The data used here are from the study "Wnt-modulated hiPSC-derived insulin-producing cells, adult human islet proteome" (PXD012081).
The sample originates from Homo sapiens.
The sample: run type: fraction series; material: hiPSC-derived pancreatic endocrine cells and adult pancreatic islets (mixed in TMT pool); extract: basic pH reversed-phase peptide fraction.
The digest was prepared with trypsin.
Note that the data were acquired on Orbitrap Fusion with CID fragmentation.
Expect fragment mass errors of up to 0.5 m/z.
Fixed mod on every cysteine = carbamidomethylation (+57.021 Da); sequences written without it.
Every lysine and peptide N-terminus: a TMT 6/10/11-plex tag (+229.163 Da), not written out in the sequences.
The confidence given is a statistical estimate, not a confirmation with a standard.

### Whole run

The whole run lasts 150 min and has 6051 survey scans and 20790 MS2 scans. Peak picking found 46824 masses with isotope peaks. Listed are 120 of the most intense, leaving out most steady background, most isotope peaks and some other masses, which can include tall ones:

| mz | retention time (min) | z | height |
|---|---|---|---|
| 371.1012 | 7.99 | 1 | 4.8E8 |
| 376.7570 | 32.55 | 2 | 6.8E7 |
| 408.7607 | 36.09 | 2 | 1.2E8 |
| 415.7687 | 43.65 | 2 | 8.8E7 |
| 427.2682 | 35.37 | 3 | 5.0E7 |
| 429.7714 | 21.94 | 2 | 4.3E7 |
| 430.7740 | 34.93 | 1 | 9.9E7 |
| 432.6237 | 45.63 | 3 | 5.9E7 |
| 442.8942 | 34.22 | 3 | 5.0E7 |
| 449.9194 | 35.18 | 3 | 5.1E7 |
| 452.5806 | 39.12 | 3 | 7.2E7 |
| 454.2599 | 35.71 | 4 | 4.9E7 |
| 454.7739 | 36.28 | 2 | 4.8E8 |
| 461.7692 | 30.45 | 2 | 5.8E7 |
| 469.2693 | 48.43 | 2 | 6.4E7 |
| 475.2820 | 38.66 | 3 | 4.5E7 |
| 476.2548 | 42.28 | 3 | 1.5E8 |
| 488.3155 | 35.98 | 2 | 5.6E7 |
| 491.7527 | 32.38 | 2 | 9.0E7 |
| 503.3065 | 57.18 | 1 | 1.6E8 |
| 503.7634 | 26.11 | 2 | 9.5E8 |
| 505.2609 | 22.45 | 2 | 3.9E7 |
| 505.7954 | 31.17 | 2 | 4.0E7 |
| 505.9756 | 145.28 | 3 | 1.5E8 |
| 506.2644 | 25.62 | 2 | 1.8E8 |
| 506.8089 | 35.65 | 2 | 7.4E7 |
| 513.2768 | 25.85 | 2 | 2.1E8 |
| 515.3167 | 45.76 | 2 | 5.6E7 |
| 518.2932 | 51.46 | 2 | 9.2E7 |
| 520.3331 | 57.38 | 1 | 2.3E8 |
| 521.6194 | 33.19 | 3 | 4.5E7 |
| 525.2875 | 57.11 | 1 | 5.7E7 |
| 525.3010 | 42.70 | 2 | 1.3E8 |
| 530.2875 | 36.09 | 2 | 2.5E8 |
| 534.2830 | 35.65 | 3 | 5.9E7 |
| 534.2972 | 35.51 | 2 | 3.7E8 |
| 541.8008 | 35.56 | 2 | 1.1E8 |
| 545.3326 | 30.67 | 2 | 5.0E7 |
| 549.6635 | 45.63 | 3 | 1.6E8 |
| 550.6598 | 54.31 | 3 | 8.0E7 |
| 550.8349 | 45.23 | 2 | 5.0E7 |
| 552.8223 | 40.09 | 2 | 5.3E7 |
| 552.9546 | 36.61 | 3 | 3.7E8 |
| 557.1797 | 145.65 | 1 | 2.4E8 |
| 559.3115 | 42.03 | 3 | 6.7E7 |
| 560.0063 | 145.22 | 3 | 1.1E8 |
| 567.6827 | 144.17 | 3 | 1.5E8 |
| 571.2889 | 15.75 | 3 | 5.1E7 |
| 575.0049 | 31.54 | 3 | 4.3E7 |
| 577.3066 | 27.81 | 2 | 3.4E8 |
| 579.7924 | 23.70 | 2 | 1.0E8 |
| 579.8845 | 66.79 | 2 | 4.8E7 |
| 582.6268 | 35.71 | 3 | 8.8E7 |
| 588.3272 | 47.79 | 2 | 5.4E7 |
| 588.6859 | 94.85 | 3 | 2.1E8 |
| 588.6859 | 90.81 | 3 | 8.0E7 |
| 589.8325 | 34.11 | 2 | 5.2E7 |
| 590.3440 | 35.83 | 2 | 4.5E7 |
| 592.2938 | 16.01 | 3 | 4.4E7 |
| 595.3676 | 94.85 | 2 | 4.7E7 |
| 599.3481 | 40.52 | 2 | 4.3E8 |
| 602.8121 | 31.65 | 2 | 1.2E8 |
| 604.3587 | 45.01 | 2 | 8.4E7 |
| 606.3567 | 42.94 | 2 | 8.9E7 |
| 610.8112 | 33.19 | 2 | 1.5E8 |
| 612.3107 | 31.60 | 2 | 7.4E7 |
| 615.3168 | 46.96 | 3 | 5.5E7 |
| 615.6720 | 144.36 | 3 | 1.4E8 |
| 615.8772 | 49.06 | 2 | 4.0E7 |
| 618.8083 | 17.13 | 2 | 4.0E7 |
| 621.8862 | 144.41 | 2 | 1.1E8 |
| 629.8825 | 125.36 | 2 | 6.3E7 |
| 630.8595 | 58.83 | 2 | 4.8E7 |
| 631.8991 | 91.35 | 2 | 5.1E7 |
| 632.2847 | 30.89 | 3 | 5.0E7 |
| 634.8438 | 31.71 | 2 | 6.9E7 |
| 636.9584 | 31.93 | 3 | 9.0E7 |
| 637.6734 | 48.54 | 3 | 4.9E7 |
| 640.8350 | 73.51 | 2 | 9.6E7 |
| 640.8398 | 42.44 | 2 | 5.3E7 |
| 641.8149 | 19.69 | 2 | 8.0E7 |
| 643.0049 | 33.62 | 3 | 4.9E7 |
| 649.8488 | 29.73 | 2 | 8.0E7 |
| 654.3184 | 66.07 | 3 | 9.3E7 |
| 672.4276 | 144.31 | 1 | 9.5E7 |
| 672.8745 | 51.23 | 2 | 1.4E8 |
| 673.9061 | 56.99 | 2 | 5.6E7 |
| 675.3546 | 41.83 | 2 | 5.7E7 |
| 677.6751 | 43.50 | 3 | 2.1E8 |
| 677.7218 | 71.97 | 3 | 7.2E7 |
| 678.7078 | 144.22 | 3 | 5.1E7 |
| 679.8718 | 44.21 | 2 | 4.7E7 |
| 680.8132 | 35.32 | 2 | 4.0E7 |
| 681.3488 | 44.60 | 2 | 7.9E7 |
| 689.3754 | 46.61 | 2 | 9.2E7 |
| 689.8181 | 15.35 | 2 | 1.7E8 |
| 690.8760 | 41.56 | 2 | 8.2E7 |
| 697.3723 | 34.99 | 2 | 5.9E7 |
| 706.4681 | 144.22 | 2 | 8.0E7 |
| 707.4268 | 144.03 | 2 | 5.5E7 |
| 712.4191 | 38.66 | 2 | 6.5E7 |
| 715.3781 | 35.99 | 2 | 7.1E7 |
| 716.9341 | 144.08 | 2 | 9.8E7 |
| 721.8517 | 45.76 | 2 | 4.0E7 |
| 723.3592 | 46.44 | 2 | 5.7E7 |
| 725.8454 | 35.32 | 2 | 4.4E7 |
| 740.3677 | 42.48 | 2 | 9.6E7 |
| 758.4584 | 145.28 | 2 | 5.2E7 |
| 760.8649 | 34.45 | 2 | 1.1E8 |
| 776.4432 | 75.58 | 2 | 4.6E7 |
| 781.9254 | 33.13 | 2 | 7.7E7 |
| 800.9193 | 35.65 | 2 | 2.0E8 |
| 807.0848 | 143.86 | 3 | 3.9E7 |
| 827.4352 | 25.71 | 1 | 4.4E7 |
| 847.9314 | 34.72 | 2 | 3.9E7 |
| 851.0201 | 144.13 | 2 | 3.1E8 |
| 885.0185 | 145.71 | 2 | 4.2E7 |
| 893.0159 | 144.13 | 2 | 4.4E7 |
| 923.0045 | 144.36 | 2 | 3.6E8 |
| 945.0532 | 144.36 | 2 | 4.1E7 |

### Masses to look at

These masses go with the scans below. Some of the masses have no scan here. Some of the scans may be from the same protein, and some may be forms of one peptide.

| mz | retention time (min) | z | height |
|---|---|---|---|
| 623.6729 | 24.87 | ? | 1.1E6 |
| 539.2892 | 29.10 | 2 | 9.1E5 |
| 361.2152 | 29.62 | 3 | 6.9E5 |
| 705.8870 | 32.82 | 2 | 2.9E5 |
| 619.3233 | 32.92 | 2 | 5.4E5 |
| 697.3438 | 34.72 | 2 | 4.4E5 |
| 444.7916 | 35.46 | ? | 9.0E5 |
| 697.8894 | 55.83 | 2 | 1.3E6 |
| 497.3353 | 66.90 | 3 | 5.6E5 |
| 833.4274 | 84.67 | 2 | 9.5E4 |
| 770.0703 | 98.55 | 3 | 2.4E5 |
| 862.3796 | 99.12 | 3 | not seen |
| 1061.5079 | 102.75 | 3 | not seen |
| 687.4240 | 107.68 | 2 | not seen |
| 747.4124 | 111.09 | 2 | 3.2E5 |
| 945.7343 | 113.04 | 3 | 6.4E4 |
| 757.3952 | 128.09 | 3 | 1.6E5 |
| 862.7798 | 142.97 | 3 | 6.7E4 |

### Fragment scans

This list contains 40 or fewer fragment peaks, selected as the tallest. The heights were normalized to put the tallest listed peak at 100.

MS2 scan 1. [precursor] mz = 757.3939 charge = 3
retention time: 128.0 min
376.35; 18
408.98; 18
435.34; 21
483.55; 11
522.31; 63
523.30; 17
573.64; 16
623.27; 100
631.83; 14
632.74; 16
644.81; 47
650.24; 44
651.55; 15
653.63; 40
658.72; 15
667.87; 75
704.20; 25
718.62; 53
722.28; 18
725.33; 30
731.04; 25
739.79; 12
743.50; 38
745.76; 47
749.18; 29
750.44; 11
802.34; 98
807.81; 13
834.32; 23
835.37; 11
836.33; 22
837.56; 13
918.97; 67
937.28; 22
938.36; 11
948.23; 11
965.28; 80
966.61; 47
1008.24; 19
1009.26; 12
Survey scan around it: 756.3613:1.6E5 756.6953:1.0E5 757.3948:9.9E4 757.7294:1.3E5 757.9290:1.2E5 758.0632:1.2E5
Interpreted peaks: 435.34 = y3 | 522.31 = y4 | 650.24 = y5 | 749.18 = y6 | 836.33 = y7 | 937.28 = y8 | 1008.24 = y9 | 653.63 = y12 2+ | 718.62 = y13 2+ | 834.32 = b6 | 965.28 = b7 | 631.83 = b10 2+ | 918.97 = b16 2+ | 523.30 = y4 13C | 835.37 = b6 13C | 938.36 = y8 13C | 1009.26 = y9 13C
ID: M(ox)LTATAMPTVATSVQSPYR (0.85) / MLTATAM(ox)PTVATSVQSPYR (0.10)
From: Ubiquitin carboxyl-terminal hydrolase 24 (USP24, Q9UPU5)

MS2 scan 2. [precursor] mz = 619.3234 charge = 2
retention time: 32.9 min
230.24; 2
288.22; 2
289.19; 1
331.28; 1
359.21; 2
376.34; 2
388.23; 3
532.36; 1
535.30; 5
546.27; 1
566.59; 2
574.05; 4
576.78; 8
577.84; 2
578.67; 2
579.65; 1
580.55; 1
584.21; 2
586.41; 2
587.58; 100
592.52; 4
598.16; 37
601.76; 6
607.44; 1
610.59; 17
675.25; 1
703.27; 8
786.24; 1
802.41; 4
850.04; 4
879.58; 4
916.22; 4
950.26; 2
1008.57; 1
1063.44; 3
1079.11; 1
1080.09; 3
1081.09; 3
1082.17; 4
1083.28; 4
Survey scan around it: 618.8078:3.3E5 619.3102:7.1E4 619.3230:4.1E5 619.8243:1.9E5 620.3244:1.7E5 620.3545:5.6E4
Interpreted peaks: 535.30 = y4 | 359.21 = b1 | 703.27 = b4 | 802.41 = b5 | 1063.44 = b7 | 610.59 = precursor-H2O 2+
ID: ETNEVNFR (0.99)
From: Elongin-C (ELOC, Q15369)

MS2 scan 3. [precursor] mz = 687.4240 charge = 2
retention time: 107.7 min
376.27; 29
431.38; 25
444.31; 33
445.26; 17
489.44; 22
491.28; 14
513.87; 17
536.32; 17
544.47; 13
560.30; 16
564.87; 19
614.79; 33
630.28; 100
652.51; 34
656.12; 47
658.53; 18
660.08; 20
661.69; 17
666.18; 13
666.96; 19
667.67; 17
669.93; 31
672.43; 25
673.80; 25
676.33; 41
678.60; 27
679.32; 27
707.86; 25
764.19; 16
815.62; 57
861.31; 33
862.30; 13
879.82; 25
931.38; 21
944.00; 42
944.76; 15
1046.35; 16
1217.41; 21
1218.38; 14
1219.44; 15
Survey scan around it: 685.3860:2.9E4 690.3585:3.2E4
Interpreted peaks: 376.27 = y1 | 489.44 = y2 | 560.30 = y3 | 444.31 = b2 | 672.43 = y4-NH3 | 678.60 = precursor-H2O 2+
ID: VDIQEALK (0.90)
From: SWI/SNF-related matrix-associated actin-dependent regulator of chromatin subfamily D member 3 (SMARCD3, Q6STE5)

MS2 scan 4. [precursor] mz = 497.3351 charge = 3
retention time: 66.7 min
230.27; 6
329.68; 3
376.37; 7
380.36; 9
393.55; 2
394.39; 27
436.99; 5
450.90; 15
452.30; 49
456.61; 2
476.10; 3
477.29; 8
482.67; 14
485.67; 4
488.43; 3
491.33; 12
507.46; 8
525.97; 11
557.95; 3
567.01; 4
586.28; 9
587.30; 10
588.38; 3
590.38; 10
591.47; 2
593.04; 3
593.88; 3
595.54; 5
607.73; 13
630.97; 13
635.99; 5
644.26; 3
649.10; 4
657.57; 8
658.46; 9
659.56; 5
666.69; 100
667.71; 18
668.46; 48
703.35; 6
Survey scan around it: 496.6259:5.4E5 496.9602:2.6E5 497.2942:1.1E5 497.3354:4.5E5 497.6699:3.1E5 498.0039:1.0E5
Interpreted peaks: 376.37 = y1 | 477.29 = y2 | 590.38 = y3 | 595.54 = y6 2+ | 658.46 = b2 | 329.68 = b2 2+ | 394.39 = b3 2+ | 450.90 = b4 2+ | 507.46 = b5 2+ | 557.95 = b6 2+ | 491.33 = precursor-H2O 3+ | 591.47 = y3 13C
ID: AKEILTK (0.80)

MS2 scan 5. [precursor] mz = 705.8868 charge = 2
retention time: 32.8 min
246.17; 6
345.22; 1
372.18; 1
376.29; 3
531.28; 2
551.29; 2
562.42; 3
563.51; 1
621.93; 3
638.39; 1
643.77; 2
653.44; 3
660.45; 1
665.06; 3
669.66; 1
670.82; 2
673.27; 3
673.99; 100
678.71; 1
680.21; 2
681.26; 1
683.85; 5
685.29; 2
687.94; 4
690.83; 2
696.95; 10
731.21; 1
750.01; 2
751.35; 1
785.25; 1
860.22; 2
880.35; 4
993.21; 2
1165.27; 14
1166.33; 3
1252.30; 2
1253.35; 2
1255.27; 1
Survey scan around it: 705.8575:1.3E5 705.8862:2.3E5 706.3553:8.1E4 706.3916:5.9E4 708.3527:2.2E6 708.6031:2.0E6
Interpreted peaks: 376.29 = y1 | 562.42 = y3 | 696.95 = precursor-H2O 2+ | 563.51 = y3 13C
ID: DGSM(ox)NVSVK (0.90)
From: Intermembrane lipid transfer protein VPS13C (VPS13C, Q709C8)

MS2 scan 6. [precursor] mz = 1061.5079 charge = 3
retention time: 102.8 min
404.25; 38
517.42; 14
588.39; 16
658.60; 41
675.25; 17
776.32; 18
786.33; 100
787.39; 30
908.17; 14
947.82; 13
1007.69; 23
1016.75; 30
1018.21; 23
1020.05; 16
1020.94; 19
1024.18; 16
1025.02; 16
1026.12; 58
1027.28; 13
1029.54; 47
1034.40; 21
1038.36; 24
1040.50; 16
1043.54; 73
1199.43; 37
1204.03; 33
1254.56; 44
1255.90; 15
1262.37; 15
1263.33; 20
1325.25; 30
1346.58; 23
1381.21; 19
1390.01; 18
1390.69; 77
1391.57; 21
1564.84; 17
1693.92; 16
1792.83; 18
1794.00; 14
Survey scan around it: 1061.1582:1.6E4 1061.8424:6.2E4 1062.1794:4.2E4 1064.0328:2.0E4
Interpreted peaks: 404.25 = y3 | 517.42 = y4 | 588.39 = y5 | 675.25 = y6 | 776.32 = y7 | 1262.37 = y11 | 1390.69 = y12 | 1199.43 = y21 2+ | 1263.33 = y22 2+ | 658.60 = b4 | 786.33 = b5 | 1346.58 = b10 | 1564.84 = b12 | 1693.92 = b13 | 1792.83 = b14 | 1204.03 = b19 2+ | 1254.56 = b20 2+ | 1390.01 = b23 2+ | 1038.36 = b8-NH3 | 1381.21 = b23-H2O 2+ | 1018.21 = b16 2+ or y9 | 787.39 = b5 13C | 1391.57 = y12 13C | 1794.00 = b14 13C
ID: VTEVQPGDQYSMEVQDENQTSAITQR (0.99)
From: Protein TANC2 (TANC2, Q9HCD6)

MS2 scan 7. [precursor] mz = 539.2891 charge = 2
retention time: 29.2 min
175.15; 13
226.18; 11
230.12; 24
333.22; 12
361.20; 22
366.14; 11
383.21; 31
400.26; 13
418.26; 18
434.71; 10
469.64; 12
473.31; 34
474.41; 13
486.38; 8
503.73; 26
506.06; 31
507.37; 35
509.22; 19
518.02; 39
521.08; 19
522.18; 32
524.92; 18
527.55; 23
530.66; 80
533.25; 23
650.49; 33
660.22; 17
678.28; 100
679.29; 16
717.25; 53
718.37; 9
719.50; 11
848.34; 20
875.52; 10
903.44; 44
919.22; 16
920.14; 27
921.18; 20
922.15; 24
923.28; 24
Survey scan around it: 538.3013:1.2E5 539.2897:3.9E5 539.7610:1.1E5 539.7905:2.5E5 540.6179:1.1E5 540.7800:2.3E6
Interpreted peaks: 175.15 = y1 | 400.26 = y3 | 717.25 = y6 | 361.20 = b1 | 418.26 = b2 | 678.28 = b4 | 903.44 = b6 | 383.21 = y3-NH3 | 333.22 = a1 | 660.22 = y5 or b4-H2O | 530.66 = precursor-H2O 2+ | 679.29 = b4 13C | 718.37 = y6 13C
ID: MGPYPQR (0.60)

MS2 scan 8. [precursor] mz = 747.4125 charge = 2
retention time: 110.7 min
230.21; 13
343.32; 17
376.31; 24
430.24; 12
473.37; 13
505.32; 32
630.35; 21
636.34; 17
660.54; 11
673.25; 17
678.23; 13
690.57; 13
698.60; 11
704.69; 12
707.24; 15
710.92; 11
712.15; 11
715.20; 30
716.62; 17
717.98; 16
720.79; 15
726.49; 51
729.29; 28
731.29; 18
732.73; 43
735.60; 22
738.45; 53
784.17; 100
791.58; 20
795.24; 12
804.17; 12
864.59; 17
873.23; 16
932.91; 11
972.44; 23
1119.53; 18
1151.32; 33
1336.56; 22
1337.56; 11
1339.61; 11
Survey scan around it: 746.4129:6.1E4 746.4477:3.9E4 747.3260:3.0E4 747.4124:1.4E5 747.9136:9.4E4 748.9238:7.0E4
Interpreted peaks: 678.23 = y6 | 864.59 = y8 | 1151.32 = y11 | 343.32 = b1 | 430.24 = b2 | 630.35 = b4 | 873.23 = b7 | 972.44 = b8 | 1119.53 = b9 | 505.32 = y4-NH3 | 731.29 = y7-H2O | 473.37 = a3 | 738.45 = precursor-H2O 2+
ID: LSAEDAGVFISR (0.99)
From: Nitric oxide synthase 1 (NOS1, P29475)

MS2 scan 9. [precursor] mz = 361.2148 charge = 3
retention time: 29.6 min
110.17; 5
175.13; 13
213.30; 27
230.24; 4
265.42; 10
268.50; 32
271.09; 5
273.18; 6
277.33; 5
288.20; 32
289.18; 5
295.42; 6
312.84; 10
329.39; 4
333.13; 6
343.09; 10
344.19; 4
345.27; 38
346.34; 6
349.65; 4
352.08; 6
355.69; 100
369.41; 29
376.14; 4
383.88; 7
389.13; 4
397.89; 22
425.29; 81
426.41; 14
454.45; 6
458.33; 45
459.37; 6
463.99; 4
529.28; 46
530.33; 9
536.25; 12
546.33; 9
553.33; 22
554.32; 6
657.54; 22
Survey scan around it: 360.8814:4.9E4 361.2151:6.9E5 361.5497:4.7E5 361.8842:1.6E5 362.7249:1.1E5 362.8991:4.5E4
Interpreted peaks: 175.13 = y1 | 288.20 = y2 | 425.29 = y3 | 213.30 = y3 2+ | 553.33 = y4 | 277.33 = y4 2+ | 312.84 = y5 2+ | 369.41 = y6 2+ | 345.27 = b1 | 458.33 = b2 | 529.28 = b3 | 265.42 = b3 2+ | 657.54 = b4 | 329.39 = b4 2+ | 397.89 = b5 2+ | 454.45 = b6 2+ | 110.17 = imm. H | 426.41 = y3 13C | 459.37 = b2 13C | 530.33 = b3 13C | 554.32 = y4 13C
ID: DLAQHLR (0.99)
From: Zinc finger protein 414 (ZNF414, Q96IQ9)

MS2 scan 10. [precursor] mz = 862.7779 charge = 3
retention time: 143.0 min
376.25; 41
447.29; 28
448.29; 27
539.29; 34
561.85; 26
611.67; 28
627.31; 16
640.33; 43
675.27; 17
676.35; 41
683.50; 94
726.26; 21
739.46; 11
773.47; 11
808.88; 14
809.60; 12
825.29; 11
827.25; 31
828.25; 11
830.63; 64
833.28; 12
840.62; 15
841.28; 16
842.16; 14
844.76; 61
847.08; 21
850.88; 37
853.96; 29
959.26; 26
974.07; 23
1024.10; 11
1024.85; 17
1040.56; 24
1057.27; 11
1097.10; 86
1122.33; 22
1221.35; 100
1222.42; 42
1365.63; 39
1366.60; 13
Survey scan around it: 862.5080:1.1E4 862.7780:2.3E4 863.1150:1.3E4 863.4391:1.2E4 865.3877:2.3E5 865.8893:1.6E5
Interpreted peaks: 376.25 = y1 | 539.29 = y2 | 640.33 = y3 | 739.46 = y4 | 1040.56 = y7 | 1365.63 = y10 | 683.50 = y10 2+ | 773.47 = b5 | 830.63 = b6 | 959.26 = b7 | 561.85 = b8 2+ | 1221.35 = b9 | 611.67 = b9 2+ | 974.07 = b16 2+ | 1024.85 = b17 2+ | 850.88 = b14-H2O 2+ | 1097.10 = b18-H2O 2+ | 1122.33 = b8 or y18 2+ | 1222.42 = b9 13C | 1366.60 = y10 13C
ID: ISDVEGEYVPVEGDEVTYK (0.99)
From: Calcium-regulated heat-stable protein 1 (CARHSP1, Q9Y2V2)

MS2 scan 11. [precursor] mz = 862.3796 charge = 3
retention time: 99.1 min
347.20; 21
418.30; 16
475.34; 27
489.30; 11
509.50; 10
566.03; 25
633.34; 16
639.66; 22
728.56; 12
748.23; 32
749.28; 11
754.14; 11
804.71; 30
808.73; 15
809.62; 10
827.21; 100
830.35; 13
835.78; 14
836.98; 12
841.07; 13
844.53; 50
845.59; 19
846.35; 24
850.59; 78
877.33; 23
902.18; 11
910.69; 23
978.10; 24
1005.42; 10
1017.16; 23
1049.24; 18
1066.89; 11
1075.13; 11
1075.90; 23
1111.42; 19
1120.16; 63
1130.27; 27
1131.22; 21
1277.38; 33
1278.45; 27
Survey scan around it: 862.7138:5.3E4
Interpreted peaks: 347.20 = y3 | 418.30 = y4 | 489.30 = y5 | 633.34 = y7 | 748.23 = y8 | 877.33 = y9 | 728.56 = y15 2+ | 475.34 = b2 | 902.18 = b7 | 1277.38 = b10 | 754.14 = b13 2+ | 804.71 = b14 2+ | 1005.42 = b18 2+ | 1049.24 = b19 2+ | 1120.16 = b21 2+ | 749.28 = y8 13C | 1278.45 = b10 13C
ID: NMPGDSADLFGDGTTEDGSAAN(deam)GR (0.90)
From: Caytaxin (ATCAY, Q86WG3)

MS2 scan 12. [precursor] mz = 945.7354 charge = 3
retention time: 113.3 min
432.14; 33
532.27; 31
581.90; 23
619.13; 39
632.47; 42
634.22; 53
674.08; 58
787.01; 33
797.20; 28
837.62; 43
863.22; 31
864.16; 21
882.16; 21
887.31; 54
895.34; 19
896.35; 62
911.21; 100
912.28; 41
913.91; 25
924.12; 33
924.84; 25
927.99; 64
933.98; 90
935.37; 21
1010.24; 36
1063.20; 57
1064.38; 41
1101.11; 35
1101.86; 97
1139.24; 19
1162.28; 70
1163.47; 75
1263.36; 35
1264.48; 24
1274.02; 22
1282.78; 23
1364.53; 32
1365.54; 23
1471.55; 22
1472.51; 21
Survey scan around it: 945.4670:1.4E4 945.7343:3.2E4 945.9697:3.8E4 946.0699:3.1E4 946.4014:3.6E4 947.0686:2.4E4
Interpreted peaks: 432.14 = y3 | 634.22 = y5 | 797.20 = y6 | 911.21 = y7 | 1010.24 = y8 | 1139.24 = y9 | 1471.55 = y12 | 787.01 = y13 2+ | 837.62 = y14 2+ | 887.31 = y15 2+ | 619.13 = b3 | 863.22 = b5 | 1063.20 = b7 | 1162.28 = b8 | 581.90 = b8 2+ | 1263.36 = b9 | 1364.53 = b10 | 1101.86 = b17 2+ | 1282.78 = b20 2+ | 864.16 = b5 13C | 912.28 = y7 13C | 1064.38 = b7 13C | 1264.48 = b9 13C | 1365.54 = b10 13C | 1472.51 = y12 13C
ID: CDNPFAEVTTN(deam)GCEVNYDSCPR (0.85)
From: Cadherin EGF LAG seven-pass G-type receptor 2 (CELSR2, Q9HCU4)

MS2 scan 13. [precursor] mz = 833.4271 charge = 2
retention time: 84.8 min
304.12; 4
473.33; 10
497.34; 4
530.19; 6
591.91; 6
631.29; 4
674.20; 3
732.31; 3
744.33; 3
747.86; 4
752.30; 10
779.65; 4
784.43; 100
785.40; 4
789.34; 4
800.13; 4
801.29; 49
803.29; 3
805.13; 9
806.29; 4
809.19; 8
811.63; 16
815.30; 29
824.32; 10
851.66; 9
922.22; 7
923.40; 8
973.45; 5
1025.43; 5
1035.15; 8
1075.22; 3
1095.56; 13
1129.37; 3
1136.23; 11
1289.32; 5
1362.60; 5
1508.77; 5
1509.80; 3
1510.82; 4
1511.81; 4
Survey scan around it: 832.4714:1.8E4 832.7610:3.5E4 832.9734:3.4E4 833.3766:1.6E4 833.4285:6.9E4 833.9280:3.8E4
Interpreted peaks: 304.12 = y2 | 530.19 = y4 | 631.29 = y5 | 744.33 = y6 | 815.30 = y7 | 1129.37 = y10 | 1289.32 = y11 | 752.30 = b4 | 851.66 = b5 | 922.22 = b6 | 1035.15 = b7 | 1136.23 = b8 | 1362.60 = b10 | 1025.43 = y9-NH3 | 824.32 = precursor-H2O 2+
ID: FCSQVALTPEER (0.99)
From: VPS9 domain-containing protein 1 (VPS9D1, Q9Y2B5)

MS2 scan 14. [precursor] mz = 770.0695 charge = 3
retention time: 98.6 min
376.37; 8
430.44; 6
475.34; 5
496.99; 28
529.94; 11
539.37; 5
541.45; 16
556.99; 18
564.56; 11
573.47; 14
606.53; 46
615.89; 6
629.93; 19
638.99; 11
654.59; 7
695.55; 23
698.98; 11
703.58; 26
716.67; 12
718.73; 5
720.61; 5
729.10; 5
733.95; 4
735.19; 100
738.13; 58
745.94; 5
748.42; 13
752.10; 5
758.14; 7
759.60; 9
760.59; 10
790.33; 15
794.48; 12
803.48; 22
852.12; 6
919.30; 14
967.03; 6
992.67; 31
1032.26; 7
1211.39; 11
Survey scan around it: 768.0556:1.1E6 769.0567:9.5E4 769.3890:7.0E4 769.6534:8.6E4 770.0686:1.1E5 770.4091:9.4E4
Interpreted peaks: 376.37 = y1 | 606.53 = y3 | 703.58 = y4 | 790.33 = y5 | 638.99 = b9 2+ | 695.55 = b10 2+ | 803.48 = b12 2+ | 852.12 = b13 2+ | 967.03 = b15 2+ | 716.67 = y11-H2O 2+ | 564.56 = b8-H2O 2+ | 629.93 = b9-H2O 2+ | 529.94 = b7 2+ or y12 3+ | 573.47 = b8 2+ or y8-H2O 2+
ID: LSYEHAQSMIESPTEK (0.99)
From: DIS3-like exonuclease 2 (DIS3L2, Q8IYB7)

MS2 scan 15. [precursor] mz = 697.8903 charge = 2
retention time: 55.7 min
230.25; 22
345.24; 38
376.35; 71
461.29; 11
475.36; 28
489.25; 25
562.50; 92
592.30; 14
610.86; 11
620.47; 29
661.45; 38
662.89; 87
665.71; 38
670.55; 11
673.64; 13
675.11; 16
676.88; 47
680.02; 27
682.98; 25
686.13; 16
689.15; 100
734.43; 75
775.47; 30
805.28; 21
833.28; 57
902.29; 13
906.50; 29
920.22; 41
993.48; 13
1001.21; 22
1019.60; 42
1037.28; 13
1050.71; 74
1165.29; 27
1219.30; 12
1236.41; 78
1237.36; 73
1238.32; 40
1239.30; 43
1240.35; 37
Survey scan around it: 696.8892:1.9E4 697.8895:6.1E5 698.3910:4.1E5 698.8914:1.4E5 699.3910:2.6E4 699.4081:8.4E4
Interpreted peaks: 376.35 = y1 | 475.36 = y2 | 562.50 = y3 | 661.45 = y4 | 775.47 = y5 | 906.50 = y6 | 993.48 = y7 | 1050.71 = y8 | 345.24 = b1 | 489.25 = b3 | 620.47 = b4 | 734.43 = b5 | 833.28 = b6 | 1019.60 = b8 | 902.29 = b7-H2O | 461.29 = a3 | 592.30 = a4 | 689.15 = precursor-H2O 2+
ID: DGSMNVSVK (0.99)
From: Intermembrane lipid transfer protein VPS13C (VPS13C, Q709C8)

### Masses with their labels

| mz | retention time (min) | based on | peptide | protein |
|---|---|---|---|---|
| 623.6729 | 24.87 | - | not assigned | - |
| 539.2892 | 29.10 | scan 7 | MGPYPQR (uncertain) | - |
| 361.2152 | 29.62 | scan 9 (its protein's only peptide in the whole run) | DLAQHLR | ZNF414 (rests on one peptide) |
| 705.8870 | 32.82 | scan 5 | DGSM(ox)NVSVK | VPS13C |
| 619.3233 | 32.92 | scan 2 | ETNEVNFR | ELOC |
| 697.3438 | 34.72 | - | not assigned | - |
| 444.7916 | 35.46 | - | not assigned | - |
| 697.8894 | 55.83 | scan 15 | DGSMNVSVK | VPS13C |
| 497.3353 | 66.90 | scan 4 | AKEILTK (uncertain) | - |
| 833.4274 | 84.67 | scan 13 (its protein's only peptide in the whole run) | FCSQVALTPEER | VPS9D1 (rests on one peptide) |
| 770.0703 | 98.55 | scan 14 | LSYEHAQSMIESPTEK | DIS3L2 |
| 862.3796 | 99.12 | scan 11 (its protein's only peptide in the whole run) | NMPGDSADLFGDGTTEDGSAAN(deam)GR | ATCAY (rests on one peptide) |
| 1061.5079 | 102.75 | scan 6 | VTEVQPGDQYSMEVQDENQTSAITQR | TANC2 |
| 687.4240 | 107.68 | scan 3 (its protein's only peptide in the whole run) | VDIQEALK | SMARCD3 (rests on one peptide) |
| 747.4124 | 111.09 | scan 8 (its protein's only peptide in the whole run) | LSAEDAGVFISR | NOS1 (rests on one peptide) |
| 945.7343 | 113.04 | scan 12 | CDNPFAEVTTN(deam)GCEVNYDSCPR | CELSR2 |
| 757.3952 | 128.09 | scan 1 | M(ox)LTATAMPTVATSVQSPYR (site uncertain) | USP24 |
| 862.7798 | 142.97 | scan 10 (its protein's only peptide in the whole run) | ISDVEGEYVPVEGDEVTYK | CARHSP1 (rests on one peptide) |